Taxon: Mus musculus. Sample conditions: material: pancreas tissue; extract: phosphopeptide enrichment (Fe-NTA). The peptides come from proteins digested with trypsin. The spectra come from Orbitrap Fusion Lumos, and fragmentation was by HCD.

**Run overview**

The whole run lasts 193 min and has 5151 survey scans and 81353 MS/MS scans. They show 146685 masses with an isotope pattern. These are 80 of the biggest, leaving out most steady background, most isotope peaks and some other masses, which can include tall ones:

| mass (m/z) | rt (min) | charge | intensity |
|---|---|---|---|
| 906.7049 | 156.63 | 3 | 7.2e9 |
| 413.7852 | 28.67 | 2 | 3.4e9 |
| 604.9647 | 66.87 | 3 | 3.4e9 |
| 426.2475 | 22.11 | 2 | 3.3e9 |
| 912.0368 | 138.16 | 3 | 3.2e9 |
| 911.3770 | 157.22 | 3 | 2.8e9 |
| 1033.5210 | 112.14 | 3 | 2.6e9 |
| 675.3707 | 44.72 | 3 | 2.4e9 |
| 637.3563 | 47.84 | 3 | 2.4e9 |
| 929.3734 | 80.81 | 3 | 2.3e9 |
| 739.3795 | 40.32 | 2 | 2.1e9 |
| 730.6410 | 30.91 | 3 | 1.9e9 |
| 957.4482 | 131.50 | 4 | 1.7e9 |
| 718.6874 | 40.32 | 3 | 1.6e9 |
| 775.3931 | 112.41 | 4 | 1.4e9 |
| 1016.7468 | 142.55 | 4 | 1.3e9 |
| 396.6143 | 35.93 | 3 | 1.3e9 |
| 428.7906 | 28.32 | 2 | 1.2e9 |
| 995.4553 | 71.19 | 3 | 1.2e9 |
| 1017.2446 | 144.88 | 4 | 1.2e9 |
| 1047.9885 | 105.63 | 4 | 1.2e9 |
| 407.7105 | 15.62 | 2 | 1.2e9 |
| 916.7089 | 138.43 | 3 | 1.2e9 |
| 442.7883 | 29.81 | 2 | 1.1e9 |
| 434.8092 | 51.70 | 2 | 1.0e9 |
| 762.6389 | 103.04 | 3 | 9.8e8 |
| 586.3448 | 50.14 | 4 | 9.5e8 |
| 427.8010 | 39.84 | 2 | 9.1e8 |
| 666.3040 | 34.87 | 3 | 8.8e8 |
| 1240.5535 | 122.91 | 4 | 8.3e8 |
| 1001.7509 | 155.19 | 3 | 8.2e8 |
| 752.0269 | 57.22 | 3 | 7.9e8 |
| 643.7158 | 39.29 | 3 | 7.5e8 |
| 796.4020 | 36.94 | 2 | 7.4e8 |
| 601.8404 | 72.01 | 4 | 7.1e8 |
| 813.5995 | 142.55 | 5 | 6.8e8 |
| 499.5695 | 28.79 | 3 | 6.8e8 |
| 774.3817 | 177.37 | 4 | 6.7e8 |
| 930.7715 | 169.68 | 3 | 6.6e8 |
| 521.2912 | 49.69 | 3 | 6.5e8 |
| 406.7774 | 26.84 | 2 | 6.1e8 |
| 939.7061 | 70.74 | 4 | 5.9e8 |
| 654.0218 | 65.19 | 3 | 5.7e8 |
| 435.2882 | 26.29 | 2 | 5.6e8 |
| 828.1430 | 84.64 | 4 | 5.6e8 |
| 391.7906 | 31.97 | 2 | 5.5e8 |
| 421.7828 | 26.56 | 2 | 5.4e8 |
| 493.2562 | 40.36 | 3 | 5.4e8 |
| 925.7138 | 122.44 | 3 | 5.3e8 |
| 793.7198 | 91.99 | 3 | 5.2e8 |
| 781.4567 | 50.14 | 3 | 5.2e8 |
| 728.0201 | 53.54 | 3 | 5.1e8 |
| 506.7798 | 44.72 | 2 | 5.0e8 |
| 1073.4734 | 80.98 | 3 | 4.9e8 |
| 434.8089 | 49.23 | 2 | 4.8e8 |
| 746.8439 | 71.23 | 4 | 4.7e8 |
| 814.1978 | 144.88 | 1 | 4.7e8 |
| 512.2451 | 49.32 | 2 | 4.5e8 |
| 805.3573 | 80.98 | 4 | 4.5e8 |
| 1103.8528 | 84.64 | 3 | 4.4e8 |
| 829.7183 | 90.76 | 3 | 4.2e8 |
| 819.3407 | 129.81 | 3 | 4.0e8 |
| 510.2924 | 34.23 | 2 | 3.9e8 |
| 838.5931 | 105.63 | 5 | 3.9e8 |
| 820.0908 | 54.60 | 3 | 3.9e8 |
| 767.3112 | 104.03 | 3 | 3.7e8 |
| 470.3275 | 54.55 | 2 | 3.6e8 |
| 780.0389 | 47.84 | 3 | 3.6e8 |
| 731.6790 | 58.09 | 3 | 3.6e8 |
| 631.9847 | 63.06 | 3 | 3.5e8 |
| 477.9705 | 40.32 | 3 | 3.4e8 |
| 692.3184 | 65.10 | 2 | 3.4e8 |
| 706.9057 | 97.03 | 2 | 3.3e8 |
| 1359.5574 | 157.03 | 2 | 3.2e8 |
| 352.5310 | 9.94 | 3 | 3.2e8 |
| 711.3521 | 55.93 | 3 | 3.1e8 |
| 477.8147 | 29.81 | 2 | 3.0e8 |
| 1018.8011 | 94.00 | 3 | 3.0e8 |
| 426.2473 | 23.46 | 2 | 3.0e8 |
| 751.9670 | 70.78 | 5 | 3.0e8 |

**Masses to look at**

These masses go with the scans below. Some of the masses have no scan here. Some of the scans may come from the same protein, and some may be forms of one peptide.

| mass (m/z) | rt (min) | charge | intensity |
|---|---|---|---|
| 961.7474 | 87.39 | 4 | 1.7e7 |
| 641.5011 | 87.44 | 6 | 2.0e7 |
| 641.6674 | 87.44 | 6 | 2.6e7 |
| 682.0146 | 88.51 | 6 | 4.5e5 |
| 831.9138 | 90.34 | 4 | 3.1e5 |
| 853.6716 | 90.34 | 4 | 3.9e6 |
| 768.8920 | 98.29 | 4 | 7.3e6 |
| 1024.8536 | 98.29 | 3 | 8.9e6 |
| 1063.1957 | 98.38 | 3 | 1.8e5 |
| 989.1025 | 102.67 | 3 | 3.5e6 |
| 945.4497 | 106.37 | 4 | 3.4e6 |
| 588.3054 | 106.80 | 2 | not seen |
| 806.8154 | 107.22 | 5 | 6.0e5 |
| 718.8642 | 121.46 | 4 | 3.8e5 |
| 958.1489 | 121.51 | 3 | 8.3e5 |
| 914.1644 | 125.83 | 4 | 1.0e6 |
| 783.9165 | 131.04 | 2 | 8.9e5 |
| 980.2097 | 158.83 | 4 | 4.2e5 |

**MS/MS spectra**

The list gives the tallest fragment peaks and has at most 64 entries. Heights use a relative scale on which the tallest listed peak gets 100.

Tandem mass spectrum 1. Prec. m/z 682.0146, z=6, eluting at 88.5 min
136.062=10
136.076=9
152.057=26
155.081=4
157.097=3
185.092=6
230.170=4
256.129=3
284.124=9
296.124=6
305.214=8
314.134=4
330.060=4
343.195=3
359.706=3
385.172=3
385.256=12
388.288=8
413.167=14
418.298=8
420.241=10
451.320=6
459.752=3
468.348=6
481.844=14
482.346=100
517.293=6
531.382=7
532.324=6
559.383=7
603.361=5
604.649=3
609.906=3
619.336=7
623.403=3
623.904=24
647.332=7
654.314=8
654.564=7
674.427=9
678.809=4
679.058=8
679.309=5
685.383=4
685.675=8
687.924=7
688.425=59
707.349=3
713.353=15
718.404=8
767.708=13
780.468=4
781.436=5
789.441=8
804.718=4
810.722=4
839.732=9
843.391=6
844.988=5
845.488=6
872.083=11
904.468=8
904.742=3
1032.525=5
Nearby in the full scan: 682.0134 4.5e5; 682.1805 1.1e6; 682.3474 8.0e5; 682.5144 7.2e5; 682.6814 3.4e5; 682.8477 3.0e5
Peak identities: immonium Y 136.076, int PG 155.081, int PS-CO 157.097, int PS 185.092, int PGE 284.124, int EPS-H2O 296.124, tag ion 305.214, int EPS 314.134, int PGEE 413.167, b1 418.298, y5 2+ 459.752, b3 2+ 482.346, b2 531.382, b5 2+ 559.383, b6 2+ 623.904, y11 3+ 647.332, y12 3+ 685.675, b7 2+ 688.425, b9 2+ 780.468, y4 781.436, b10 2+ 844.988, b10 2+ isotope 845.488, y17 3+ 904.742
Best hit: [TMTpro]-LLK[TMTpro]PGEEPSEY[Phospho]TDEEDTK[TMTpro]DHSK[TMTpro]QD (likely, 80%); [TMTpro]-LLK[TMTpro]PGEEPSEYT[Phospho]DEEDTK[TMTpro]DHSK[TMTpro]QD (unlikely, 5%); [TMTpro]-LLK[TMTpro]PGEEPSEYTDEEDT[Phospho]K[TMTpro]DHSK[TMTpro]QD (unlikely, 5%)
From: Membrane-associated progesterone receptor component 2 (Pgrmc2, Q80UU9)

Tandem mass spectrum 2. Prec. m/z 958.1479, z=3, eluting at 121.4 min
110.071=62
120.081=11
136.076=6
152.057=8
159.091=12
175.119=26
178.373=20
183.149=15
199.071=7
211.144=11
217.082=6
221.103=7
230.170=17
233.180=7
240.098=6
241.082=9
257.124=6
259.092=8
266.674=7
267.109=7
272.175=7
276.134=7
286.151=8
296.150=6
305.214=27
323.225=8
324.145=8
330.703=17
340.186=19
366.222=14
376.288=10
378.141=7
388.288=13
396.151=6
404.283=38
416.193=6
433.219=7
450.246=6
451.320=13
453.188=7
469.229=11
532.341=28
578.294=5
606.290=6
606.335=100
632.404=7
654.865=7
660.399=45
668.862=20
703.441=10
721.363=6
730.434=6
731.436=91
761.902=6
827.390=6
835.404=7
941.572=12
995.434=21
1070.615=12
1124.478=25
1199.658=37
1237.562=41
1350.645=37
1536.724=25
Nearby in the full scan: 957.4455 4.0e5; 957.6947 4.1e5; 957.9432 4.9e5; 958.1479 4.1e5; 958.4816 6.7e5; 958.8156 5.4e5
Peak identities: immonium H 110.071, immonium F 120.081, immonium W 159.091, y1 175.119, int PI-CO 183.149, int PI 211.144, int EE-H2O 241.082, int QQ 257.124, int EE 259.092, int EH 267.109, int FQ 276.134, y2-NH3 286.151, int HW-CO 296.150, tag ion 305.214, int HW 324.145, int PIE 340.186, a1 376.288, int EEH-H2O 378.141, int EEH 396.151, b1 404.283, y3-NH3 433.219, y3 450.246, int EHW 453.188, int PIEE 469.229, b2 532.341, int PIEEH 606.290, y5 606.335, a3 632.404, b3 660.399, b9 2+ 668.862, a4 703.441, y6 721.363, b4 731.436, b10 2+ 761.902, y7 835.404, b6 941.572, y8 995.434, b7 1070.615, y9 1124.478, b8 1199.658, y10 1237.562, y11 1350.645, y12 1536.724
Best hit: [TMTpro]-VQQAPIEEHWIIEC[Carbamidomethyl]NDGVFQR (confident, 99%)
From: Guanidinoacetate N-methyltransferase (Gamt, O35969)

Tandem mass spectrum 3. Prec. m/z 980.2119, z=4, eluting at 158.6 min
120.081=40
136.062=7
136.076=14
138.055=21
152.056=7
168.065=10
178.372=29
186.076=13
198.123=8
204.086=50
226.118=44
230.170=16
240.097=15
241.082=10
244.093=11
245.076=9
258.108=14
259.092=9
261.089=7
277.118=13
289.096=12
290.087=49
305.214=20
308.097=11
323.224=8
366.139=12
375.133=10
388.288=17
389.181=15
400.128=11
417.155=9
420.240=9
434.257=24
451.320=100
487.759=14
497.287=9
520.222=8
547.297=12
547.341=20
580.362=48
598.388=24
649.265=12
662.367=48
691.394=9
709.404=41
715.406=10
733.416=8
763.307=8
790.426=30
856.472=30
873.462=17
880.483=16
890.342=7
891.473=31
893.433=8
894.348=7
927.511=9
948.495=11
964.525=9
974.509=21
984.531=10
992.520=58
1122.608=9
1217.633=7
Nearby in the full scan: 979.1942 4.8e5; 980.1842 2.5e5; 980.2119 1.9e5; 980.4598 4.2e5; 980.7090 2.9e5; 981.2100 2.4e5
Peak identities: immonium F 120.081, immonium Y 136.076, int PQ-CO 198.123, int PQ 226.118, int EQ-H2O 240.097, int EE-H2O 241.082, int DQ 244.093, int EQ 258.108, int EE 259.092, int ME 261.089, int FE 277.118, int QC[Carbamidomethyl] 289.096, tag ion 305.214, int MEN 375.133, int PQY 389.181, int QC[Carbamidomethyl]Q 417.155, b1 434.257, y1 451.320, int PQYM 520.222, b2 547.341, y2 580.362, int PQYME 649.265, b3 662.367, y3-H2O 691.394, y3 709.404, int PQYMEN 763.307, b4 790.426, y4 856.472, b5-H2O 873.462, b5 891.473, a6 964.525, b6-H2O 974.509, y5 984.531, b6 992.520, b8 1217.633
Best hit: [TMTpro]-ELDQTTPQYMENMEQVFEQC[Carbamidomethyl]QQFEEK[TMTpro] (probable, 90%)
From: Protein kinase C and casein kinase substrate in neurons protein 2 (Pacsin2, Q9WVE8)
Probably co-isolated: [TMTpro]-NNLSFIETSALDSTNVEEAFK[TMTpro] (3+, m/z 979.85): y2 598.388, b4 733.416, b5 880.483, y5 927.511, b7 1122.608

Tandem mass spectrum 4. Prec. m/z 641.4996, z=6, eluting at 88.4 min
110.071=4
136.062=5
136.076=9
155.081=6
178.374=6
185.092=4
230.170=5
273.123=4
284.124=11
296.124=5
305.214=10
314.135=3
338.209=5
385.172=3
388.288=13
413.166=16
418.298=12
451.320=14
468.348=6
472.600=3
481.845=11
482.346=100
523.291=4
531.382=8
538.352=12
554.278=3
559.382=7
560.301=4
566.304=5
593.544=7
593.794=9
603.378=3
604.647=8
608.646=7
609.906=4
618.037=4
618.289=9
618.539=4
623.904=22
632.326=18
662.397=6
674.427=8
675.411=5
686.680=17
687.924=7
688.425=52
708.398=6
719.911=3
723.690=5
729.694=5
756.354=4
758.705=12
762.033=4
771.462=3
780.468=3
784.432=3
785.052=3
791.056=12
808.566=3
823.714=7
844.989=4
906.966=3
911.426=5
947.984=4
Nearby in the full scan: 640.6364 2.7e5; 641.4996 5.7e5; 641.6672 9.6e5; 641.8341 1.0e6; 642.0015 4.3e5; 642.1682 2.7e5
Peak identities: immonium H 110.071, immonium Y 136.076, int PG 155.081, int PS 185.092, int PGE 284.124, int EPS-H2O 296.124, tag ion 305.214, int EPS 314.135, y3 2+ 338.209, int PGEE 413.166, b1 418.298, y1 451.320, b3 2+ 482.346, y8 3+ 523.291, b2 531.382, y2 538.352, b5 2+ 559.382, y9 3+ 566.304, y10 3+ 604.647, b6 2+ 623.904, y6 2+ 662.397, y3 675.411, b7 2+ 688.425, y7 2+ 719.911, b9-H2O 2+ 771.462, b9 2+ 780.468, y8 2+ 784.432, y15 3+ 823.714, b10 2+ 844.989, y11-H2O 2+ 947.984
Best hit: [TMTpro]-LLK[TMTpro]PGEEPSEY[Phospho]TDEEDTK[TMTpro]DHSK[TMTpro] (likely, 65%); [TMTpro]-LLK[TMTpro]PGEEPSEYT[Phospho]DEEDTK[TMTpro]DHSK[TMTpro] (unlikely, 30%)
From: Membrane-associated progesterone receptor component 2 (Pgrmc2, Q80UU9)

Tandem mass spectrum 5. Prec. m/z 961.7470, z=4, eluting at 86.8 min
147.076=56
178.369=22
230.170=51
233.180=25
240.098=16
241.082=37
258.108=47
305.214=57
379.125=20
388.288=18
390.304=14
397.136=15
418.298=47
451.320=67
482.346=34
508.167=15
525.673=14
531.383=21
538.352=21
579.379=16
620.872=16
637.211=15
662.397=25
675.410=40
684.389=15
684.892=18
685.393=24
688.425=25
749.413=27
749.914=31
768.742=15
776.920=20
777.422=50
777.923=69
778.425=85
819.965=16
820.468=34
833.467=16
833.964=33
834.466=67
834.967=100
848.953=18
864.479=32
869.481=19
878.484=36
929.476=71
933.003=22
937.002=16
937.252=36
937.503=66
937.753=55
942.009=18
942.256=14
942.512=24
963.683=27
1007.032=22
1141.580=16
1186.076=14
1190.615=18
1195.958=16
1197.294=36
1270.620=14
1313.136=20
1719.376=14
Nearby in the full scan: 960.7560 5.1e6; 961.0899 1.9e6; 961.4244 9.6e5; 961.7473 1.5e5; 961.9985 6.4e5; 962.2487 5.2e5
Peak identities: tag ion 305.214, a1 390.304, b1 418.298, y1 451.320, b3 2+ 482.346, b2 531.383, y2 538.352, y6 2+ 662.397, y3 675.410, b7 2+ 688.425, y9 2+ 848.953, precursor-H3PO4 4+ 937.252, precursor-H3PO4 4+ isotope 937.503, precursor-H3PO4 4+ 2nd isotope 937.753, b3 963.683, y15-H3PO4 2+ 1186.076
Best hit: [TMTpro]-LLK[TMTpro]PGEEPS[Phospho]EYTDEEDTK[TMTpro]DHSK[TMTpro] (possible, 55%); [TMTpro]-LLK[TMTpro]PGEEPSEYT[Phospho]DEEDTK[TMTpro]DHSK[TMTpro] (unlikely, 20%); [TMTpro]-LLK[TMTpro]PGEEPSEY[Phospho]TDEEDTK[TMTpro]DHSK[TMTpro] (unlikely, 15%)
From: Membrane-associated progesterone receptor component 2 (Pgrmc2, Q80UU9)

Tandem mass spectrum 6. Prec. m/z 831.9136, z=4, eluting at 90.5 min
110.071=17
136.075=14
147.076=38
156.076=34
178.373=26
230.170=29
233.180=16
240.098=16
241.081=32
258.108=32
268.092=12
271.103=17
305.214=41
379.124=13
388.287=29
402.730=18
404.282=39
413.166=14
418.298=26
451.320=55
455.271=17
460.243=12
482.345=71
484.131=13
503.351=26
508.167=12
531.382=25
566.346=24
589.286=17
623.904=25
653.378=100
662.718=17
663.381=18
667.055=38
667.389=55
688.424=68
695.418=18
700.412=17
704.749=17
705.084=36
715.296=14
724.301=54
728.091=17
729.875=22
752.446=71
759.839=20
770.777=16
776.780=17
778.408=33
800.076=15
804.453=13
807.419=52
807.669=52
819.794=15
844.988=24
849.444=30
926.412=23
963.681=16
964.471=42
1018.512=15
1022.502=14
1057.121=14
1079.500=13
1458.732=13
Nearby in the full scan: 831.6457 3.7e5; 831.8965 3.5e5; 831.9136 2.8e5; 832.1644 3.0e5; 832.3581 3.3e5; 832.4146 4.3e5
Peak identities: immonium H 110.071, immonium Y 136.075, y1 156.076, y2 271.103, tag ion 305.214, y4 2+ 402.730, int PGEE 413.166, b1 418.298, y5 2+ 460.243, b3 2+ 482.345, b2 531.382, y7 2+ 589.286, b6 2+ 623.904, b7 2+ 688.424, y4 804.453, precursor-H3PO4 4+ 807.419, precursor-H3PO4 4+ isotope 807.669, b10 2+ 844.988, b3 963.681
Best hit: [TMTpro]-LLK[TMTpro]PGEEPSEY[Phospho]TDEEDTK[TMTpro]DH (possible, 50%); [TMTpro]-LLK[TMTpro]PGEEPSEYT[Phospho]DEEDTK[TMTpro]DH (possible, 40%); [TMTpro]-LLK[TMTpro]PGEEPS[Phospho]EYTDEEDTK[TMTpro]DH (unlikely, 10%)
From: Membrane-associated progesterone receptor component 2 (Pgrmc2, Q80UU9)

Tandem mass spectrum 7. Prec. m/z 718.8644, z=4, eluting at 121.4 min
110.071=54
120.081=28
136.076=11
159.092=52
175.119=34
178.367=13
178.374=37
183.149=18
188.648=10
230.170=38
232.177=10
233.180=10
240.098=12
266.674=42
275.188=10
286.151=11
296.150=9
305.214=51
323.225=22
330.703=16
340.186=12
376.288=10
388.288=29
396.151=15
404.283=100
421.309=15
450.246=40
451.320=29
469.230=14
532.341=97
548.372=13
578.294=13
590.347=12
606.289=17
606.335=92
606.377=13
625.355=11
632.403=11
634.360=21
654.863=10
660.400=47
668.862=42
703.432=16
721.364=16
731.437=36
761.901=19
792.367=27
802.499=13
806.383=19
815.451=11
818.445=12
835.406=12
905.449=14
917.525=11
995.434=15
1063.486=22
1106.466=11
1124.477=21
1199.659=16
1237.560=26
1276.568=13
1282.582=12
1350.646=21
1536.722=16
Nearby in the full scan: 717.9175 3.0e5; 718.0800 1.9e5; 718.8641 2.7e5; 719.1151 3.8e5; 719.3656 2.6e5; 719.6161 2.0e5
Same neutral mass as scan 2, in a different charge state and at about the same time. The peaks in common include scan 2's y5, y6, y7, y8, y9, y10, y11 and y12.
Peak identities: immonium H 110.071, immonium F 120.081, immonium W 159.092, y1 175.119, y2-NH3 286.151, tag ion 305.214, int PIE 340.186, a1 376.288, int EEH 396.151, b1 404.283, y3 450.246, int PIEE 469.230, b2 532.341, int PIEEH 606.289, y5 606.335, a3 632.403, b3 660.400, b9 2+ 668.862, y6 721.364, b4 731.437, b10 2+ 761.901, int PIEEHW 792.367, b11 2+ 818.445, y7 835.406, y8 995.434, y9-H2O 1106.466, y9 1124.477, b8 1199.659, y10 1237.560, y11 1350.646, y12 1536.722
Best hit: [TMTpro]-VQQAPIEEHWIIEC[Carbamidomethyl]NDGVFQR (confident, 99%)
From: Guanidinoacetate N-methyltransferase (Gamt, O35969)

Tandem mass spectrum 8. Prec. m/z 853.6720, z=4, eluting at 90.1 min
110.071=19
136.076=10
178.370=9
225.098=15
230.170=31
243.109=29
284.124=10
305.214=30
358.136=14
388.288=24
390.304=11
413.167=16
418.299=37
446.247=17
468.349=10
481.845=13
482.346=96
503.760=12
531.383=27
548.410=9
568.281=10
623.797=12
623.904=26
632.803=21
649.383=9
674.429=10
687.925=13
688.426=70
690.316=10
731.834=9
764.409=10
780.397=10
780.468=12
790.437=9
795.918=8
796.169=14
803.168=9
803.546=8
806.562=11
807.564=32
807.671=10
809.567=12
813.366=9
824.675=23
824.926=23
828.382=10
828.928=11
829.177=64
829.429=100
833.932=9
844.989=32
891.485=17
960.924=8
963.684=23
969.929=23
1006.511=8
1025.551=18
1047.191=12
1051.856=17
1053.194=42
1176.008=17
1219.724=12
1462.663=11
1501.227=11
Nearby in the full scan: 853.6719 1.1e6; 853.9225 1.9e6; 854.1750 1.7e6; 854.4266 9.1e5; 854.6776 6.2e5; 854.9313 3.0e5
Peak identities: immonium H 110.071, immonium Y 136.076, y2-H2O 225.098, y2 243.109, int PGE 284.124, tag ion 305.214, y3 358.136, a1 390.304, int PGEE 413.167, b1 418.299, y5 2+ 446.247, b3 2+ 482.346, y6 2+ 503.760, b2 531.383, y7 2+ 568.281, y8-H2O 2+ 623.797, b6 2+ 623.904, y8 2+ 632.803, int DTK[TMTpro] 649.383, b7 2+ 688.426, y9 2+ 690.316, y10-H3PO4 2+ 731.834, int DTK[TMTpro]D 764.409, b9 2+ 780.468, y4 790.437, y11-H3PO4 2+ 813.366, precursor-H3PO4 4+ 829.177, precursor-H3PO4 4+ isotope 829.429, b10 2+ 844.989, y5 891.485, b3 963.684, y14-H3PO4 2+ 969.929, y6 1006.511, b13-H3PO4 2+ 1025.551, y18-H3PO4 2+ 1176.008, y10-H3PO4 1462.663
Best hit: [TMTpro]-LLK[TMTpro]PGEEPSEYT[Phospho]DEEDTK[TMTpro]DHS (confident, 99%)
From: Membrane-associated progesterone receptor component 2 (Pgrmc2, Q80UU9)

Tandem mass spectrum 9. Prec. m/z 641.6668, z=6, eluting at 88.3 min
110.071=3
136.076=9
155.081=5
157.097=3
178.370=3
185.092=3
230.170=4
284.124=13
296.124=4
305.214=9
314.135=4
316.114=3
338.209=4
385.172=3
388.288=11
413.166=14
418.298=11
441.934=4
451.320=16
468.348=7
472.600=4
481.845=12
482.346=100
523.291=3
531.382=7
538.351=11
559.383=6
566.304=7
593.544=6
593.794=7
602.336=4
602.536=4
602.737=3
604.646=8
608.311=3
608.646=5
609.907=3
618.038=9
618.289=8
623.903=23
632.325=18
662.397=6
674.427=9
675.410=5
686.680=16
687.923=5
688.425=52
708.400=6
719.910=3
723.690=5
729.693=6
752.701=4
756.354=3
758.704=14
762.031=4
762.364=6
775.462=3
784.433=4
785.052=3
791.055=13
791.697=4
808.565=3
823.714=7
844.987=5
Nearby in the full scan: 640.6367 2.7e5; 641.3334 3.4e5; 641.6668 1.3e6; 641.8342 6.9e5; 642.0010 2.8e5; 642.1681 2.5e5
Peak identities: immonium H 110.071, immonium Y 136.076, int PG 155.081, int PS-CO 157.097, int PS 185.092, int PGE 284.124, int EPS-H2O 296.124, tag ion 305.214, int EPS 314.135, int GEE 316.114, y3 2+ 338.209, int PGEE 413.166, b1 418.298, y6 3+ 441.934, y1 451.320, b3 2+ 482.346, y8 3+ 523.291, b2 531.382, y2 538.351, b5 2+ 559.383, y9 3+ 566.304, y10 3+ 604.646, b6 2+ 623.903, y6 2+ 662.397, y3 675.410, b7 2+ 688.425, y7 2+ 719.910, y8 2+ 784.433, y15 3+ 823.714, b10 2+ 844.987
Best hit: [TMTpro]-LLK[TMTpro]PGEEPSEY[Phospho]TDEEDTK[TMTpro]DHSK[TMTpro] at M+1 (probable, 85%); [TMTpro]-LLK[TMTpro]PGEEPSEYT[Phospho]DEEDTK[TMTpro]DHSK[TMTpro] at M+1 (unlikely, 10%)
From: Membrane-associated progesterone receptor component 2 (Pgrmc2, Q80UU9)

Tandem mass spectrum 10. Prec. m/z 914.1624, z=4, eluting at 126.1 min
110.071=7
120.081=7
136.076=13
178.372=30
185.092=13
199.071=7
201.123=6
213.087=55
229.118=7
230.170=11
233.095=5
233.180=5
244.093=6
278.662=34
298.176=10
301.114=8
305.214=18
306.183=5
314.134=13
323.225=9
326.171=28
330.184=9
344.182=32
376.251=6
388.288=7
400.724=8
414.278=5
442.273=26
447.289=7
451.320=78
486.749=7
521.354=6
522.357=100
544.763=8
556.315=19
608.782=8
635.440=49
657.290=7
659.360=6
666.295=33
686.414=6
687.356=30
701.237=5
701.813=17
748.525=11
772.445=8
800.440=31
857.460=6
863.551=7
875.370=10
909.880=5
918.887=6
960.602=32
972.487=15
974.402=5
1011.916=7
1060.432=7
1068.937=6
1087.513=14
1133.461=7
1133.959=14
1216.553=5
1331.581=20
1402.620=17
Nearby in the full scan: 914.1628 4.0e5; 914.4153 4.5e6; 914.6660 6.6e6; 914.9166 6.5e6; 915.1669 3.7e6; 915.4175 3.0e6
Peak identities: no ion series assigned
Best hit: none found

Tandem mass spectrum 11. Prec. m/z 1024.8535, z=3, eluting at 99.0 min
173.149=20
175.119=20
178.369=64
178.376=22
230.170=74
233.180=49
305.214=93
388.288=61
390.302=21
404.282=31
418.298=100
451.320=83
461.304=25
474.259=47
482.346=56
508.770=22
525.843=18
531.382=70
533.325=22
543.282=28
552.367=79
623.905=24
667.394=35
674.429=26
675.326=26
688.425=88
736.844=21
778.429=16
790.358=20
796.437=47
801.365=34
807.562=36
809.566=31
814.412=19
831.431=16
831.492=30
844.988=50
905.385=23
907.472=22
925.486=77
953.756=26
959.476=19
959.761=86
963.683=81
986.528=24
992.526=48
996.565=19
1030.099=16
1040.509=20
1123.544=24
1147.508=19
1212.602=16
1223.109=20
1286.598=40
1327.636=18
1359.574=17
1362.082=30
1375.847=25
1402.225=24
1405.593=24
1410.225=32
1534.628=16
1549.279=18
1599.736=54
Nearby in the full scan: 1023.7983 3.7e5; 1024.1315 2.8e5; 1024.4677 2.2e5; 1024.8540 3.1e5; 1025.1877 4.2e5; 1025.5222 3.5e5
Relative to scan 8, the neutral mass is about 339.12 Da lighter. The peaks in common include that scan's b1, b2, b3, b3 2+, b6 2+, b7 2+ and b10 2+. Shifted by that mass: that scan's y4 to 451.320 (y1 here), y5 to 552.367 (y2 here), y6 to 667.394 (y3 here).
Peak identities: tag ion 305.214, a1 390.302, b1 418.298, y1 451.320, b3 2+ 482.346, b2 531.382, y2 552.367, b6 2+ 623.905, y3 667.394, b7 2+ 688.425, y4-H2O 778.429, y4 796.437, b10 2+ 844.988, y5-H2O 907.472, y5 925.486, b3 963.683, y6 1040.509, y7-H3PO4 1123.544, y8-H3PO4 1286.598, b7 1375.847, y11-H3PO4 1599.736
Best hit: [TMTpro]-LLK[TMTpro]PGEEPSEYT[Phospho]DEEDTK[TMTpro] (confident, 98%)
From: Membrane-associated progesterone receptor component 2 (Pgrmc2, Q80UU9)

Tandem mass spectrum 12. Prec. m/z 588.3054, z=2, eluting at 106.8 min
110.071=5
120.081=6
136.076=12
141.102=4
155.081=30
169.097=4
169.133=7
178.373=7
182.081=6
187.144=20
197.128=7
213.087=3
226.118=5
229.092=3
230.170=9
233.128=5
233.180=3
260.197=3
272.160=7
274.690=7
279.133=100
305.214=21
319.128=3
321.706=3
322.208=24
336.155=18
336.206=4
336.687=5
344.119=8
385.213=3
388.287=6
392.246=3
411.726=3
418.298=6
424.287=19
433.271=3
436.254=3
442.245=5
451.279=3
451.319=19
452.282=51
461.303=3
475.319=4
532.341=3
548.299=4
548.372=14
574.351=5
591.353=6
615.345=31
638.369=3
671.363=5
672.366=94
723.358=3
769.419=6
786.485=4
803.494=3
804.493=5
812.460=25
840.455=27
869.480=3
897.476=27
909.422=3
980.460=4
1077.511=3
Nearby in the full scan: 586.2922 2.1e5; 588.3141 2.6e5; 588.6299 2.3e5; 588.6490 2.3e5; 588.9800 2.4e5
Peak identities: immonium F 120.081, immonium Y 136.076, int PA-CO 141.102, int GP 155.081, int PA 169.097, y1 182.081, int GPA 226.118, y2 279.133, tag ion 305.214, y3 336.155, a1 424.287, b1 452.282, b2 615.345, b3 672.366, b4 769.419, a5 812.460, b5 840.455, a6 869.480, b6 897.476
Best hit: [TMTpro]-FYGPAGPY (confident, 99%)
From: Membrane-associated progesterone receptor component 2 (Pgrmc2, Q80UU9)

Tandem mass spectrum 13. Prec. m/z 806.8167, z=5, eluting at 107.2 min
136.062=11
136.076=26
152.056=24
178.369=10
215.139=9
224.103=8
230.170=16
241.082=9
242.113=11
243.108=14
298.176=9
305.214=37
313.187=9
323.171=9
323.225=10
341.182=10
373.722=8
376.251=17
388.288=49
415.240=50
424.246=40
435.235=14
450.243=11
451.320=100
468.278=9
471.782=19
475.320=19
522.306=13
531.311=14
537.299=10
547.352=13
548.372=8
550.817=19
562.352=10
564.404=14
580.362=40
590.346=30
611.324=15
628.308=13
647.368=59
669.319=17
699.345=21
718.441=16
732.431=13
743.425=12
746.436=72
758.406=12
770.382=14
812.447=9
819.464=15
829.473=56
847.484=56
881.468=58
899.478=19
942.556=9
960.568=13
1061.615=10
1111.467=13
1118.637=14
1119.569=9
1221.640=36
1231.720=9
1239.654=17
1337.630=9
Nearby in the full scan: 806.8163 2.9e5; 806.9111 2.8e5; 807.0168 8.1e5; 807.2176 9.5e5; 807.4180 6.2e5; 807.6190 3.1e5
Peak identities: immonium Y 136.076, int TL 215.139, int PGS-H2O 224.103, int PGS 242.113, int NQ 243.108, tag ion 305.214, int PGSV 341.182, b1 376.251, y5-H3PO4 2+ 450.243, y1 451.320, b2 475.320, int NK[TMTpro] 547.352, a3 562.352, y2 580.362, b3 590.346, b4 647.368, y9 2+ 669.319, a5 718.441, int GQNK[TMTpro] 732.431, y3 743.425, b5 746.436, y4-H3PO4 812.447, b6-H2O 829.473, b6 847.484, y5-H3PO4 899.478, b7-H2O 942.556, b7 960.568, b8 1061.615, b9 1118.637, b10 1231.720, y9-H3PO4 1239.654, y9 1337.630
Best hit: [TMTpro]-AVDGVTLTGINQTGDQSGQNK[TMTpro]PGSVSS[Phospho]YEK[TMTpro] (probable, 85%); [TMTpro]-AVDGVTLTGINQTGDQSGQNK[TMTpro]PGSVS[Phospho]SYEK[TMTpro] (unlikely, 15%)
From: a variant or close relative of Protein kinase C and casein kinase substrate in neurons protein 2 (Pacsin2, Q9WVE8)

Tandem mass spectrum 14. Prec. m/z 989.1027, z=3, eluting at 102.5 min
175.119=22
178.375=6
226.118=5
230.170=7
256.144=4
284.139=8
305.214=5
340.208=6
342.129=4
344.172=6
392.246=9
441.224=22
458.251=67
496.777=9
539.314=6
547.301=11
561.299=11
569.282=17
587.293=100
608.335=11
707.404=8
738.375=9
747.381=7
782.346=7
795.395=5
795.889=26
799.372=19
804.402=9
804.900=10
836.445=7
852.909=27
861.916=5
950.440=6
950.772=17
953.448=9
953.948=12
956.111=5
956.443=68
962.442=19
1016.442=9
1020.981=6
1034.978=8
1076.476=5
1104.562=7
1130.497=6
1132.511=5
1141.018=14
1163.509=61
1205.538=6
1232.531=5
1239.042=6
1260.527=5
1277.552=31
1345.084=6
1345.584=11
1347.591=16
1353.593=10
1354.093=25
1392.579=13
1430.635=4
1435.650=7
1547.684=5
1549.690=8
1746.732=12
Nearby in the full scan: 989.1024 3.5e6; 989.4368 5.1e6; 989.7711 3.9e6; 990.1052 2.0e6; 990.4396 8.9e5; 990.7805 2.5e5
Peak identities: y1 175.119, int PQ 226.118, int PW-CO 256.144, int PW 284.139, tag ion 305.214, int PDE 342.129, y2-NH3 344.172, b1 392.246, y3-NH3 441.224, y3 458.251, b6-H3PO4 2+ 496.777, b2 539.314, b7-H3PO4 2+ 561.299, y4-H2O 569.282, y4 587.293, b3-H3PO4 608.335, b4-H3PO4 707.404, b10-H3PO4 2+ 738.375, y6-NH3 782.346, b11-H3PO4 2+ 795.395, y6 799.372, b5-H3PO4 836.445, precursor-H3PO4 3+ 956.111, precursor-H3PO4 3+ isotope 956.443, y7 962.442, y8 1076.476, y9 1163.509, y10-NH3 1260.527, y10 1277.552
Best hit: [TMTpro]-SFS[Phospho]VEREPQENNSNYPDEPWR at M+1 (likely, 65%); [TMTpro]-SFSVEREPQENN[Deamidated]S[Phospho]NYPDEPWR (unlikely, 25%)
From: RalBP1-associated Eps domain-containing protein 2 (Reps2, Q80XA6)

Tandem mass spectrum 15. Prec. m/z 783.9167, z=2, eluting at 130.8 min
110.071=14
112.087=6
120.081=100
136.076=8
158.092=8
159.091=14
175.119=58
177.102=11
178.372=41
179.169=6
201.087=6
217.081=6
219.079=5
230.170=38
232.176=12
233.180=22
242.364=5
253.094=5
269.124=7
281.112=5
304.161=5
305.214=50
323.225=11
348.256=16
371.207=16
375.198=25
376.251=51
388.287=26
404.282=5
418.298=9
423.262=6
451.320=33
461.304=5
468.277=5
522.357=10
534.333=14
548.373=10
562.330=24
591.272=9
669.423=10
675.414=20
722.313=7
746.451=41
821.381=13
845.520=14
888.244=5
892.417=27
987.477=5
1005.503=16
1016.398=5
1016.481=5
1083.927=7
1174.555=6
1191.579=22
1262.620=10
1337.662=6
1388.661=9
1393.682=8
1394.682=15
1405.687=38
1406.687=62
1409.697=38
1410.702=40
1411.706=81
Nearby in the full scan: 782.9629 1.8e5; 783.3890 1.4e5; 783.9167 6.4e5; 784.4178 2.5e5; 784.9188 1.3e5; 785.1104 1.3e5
Peak identities: immonium R-NH3 112.087, y1-NH3 158.092, immonium W 159.091, y1 175.119, y2 304.161, tag ion 305.214, a1 348.256, int WIA 371.207, y3 375.198, b1 376.251, a2 534.333, b2 562.330, y5 591.272, b3 675.414, y6 722.313, b4 746.451, y7 821.381, b5 845.520, y8 892.417, y9 1005.503, y10-NH3 1174.555, y10 1191.579
Best hit: [TMTpro]-AWIAVMSEAER (confident, 99%)
From: Protein kinase C and casein kinase substrate in neurons protein 2 (Pacsin2, Q9WVE8)

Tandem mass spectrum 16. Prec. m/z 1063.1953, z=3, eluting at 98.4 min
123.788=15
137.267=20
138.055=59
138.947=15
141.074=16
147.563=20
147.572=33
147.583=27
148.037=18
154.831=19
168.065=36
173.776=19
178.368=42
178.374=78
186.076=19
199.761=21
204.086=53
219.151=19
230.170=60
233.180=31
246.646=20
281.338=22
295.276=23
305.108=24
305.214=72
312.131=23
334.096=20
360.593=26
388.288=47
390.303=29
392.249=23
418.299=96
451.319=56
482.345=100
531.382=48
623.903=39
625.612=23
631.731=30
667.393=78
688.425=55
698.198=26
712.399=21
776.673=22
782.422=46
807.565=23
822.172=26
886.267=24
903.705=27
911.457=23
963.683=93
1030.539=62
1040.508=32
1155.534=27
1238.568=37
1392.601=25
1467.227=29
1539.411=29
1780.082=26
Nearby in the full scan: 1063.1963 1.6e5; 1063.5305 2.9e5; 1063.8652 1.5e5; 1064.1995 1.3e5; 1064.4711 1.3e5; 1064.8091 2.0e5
Relative to scan 11, the neutral mass is about 115.03 Da heavier. The peaks in common include that scan's b1, b2, b3, b3 2+, b6 2+ and b7 2+. Moved by the same mass: scan 11's y2 to 667.393 (y3 here), y3 to 782.422 (y4 here), y4 to 911.457 (y5 here), y5 to 1040.508 (y6 here), y6 to 1155.534 (y7 here).
Peak identities: tag ion 305.214, a1 390.303, b1 418.299, b3 2+ 482.345, b2 531.382, b6 2+ 623.903, y3 667.393, b7 2+ 688.425, y4 782.422, y5 911.457, b3 963.683, precursor-H3PO4 3+ 1030.539, y6 1040.508, y7 1155.534, y8-H3PO4 1238.568
Best hit: [TMTpro]-LLK[TMTpro]PGEEPSEYT[Phospho]DEEDTK[TMTpro]D (possible, 60%); [TMTpro]-LLK[TMTpro]PGEEPS[Phospho]EYTDEEDTK[TMTpro]D (unlikely, 30%); [TMTpro]-LLK[TMTpro]PGEEPSEY[Phospho]TDEEDTK[TMTpro]D (unlikely, 5%)
From: Membrane-associated progesterone receptor component 2 (Pgrmc2, Q80UU9)

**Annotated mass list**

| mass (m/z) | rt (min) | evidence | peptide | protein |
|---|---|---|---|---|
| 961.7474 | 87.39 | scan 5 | [TMTpro]-LLK[TMTpro]PGEEPS[Phospho]EYTDEEDTK[TMTpro]DHSK[TMTpro] (site uncertain) | Pgrmc2 |
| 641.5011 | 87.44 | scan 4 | [TMTpro]-LLK[TMTpro]PGEEPSEY[Phospho]TDEEDTK[TMTpro]DHSK[TMTpro] (site uncertain) | Pgrmc2 |
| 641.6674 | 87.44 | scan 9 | [TMTpro]-LLK[TMTpro]PGEEPSEY[Phospho]TDEEDTK[TMTpro]DHSK[TMTpro] at M+1 (site uncertain) | Pgrmc2 |
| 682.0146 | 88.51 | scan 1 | [TMTpro]-LLK[TMTpro]PGEEPSEY[Phospho]TDEEDTK[TMTpro]DHSK[TMTpro]QD (site uncertain) | Pgrmc2 |
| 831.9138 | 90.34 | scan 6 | [TMTpro]-LLK[TMTpro]PGEEPSEY[Phospho]TDEEDTK[TMTpro]DH (site uncertain) | Pgrmc2 |
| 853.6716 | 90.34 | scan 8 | [TMTpro]-LLK[TMTpro]PGEEPSEYT[Phospho]DEEDTK[TMTpro]DHS | Pgrmc2 |
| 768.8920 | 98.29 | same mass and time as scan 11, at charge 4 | [TMTpro]-LLK[TMTpro]PGEEPSEYT[Phospho]DEEDTK[TMTpro] | Pgrmc2 |
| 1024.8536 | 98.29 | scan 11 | [TMTpro]-LLK[TMTpro]PGEEPSEYT[Phospho]DEEDTK[TMTpro] | Pgrmc2 |
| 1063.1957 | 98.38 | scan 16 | [TMTpro]-LLK[TMTpro]PGEEPSEYT[Phospho]DEEDTK[TMTpro]D (site uncertain) | Pgrmc2 |
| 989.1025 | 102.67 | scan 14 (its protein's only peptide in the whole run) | [TMTpro]-SFS[Phospho]VEREPQENNSNYPDEPWR at M+1 (modification uncertain) | Reps2 (rests on one peptide) |
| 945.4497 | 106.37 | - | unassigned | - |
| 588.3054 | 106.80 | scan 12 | [TMTpro]-FYGPAGPY | Pgrmc2 |
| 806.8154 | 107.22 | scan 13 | [TMTpro]-AVDGVTLTGINQTGDQSGQNK[TMTpro]PGSVSS[Phospho]YEK[TMTpro] (site uncertain) | a variant or close relative of Pacsin2 |
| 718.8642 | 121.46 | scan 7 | [TMTpro]-VQQAPIEEHWIIEC[Carbamidomethyl]NDGVFQR | Gamt |
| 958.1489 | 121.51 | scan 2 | [TMTpro]-VQQAPIEEHWIIEC[Carbamidomethyl]NDGVFQR | Gamt |
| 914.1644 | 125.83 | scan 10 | unassigned | - |
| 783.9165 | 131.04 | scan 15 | [TMTpro]-AWIAVMSEAER | Pacsin2 |
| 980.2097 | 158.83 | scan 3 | [TMTpro]-ELDQTTPQYMENMEQVFEQC[Carbamidomethyl]QQFEEK[TMTpro] | Pacsin2 |

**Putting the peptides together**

- Scans 1, 4, 5, 6, 8, 9, 11, 12 and 16: 7 peptides of Membrane-associated progesterone receptor component 2 (Pgrmc2, Q80UU9). These scans cover residues 130-137 and 194-217 of its 217 residues.
- Scans 3, 13 and 15: 3 peptides of Protein kinase C and casein kinase substrate in neurons protein 2 (Pacsin2, Q9WVE8) or of its close relatives.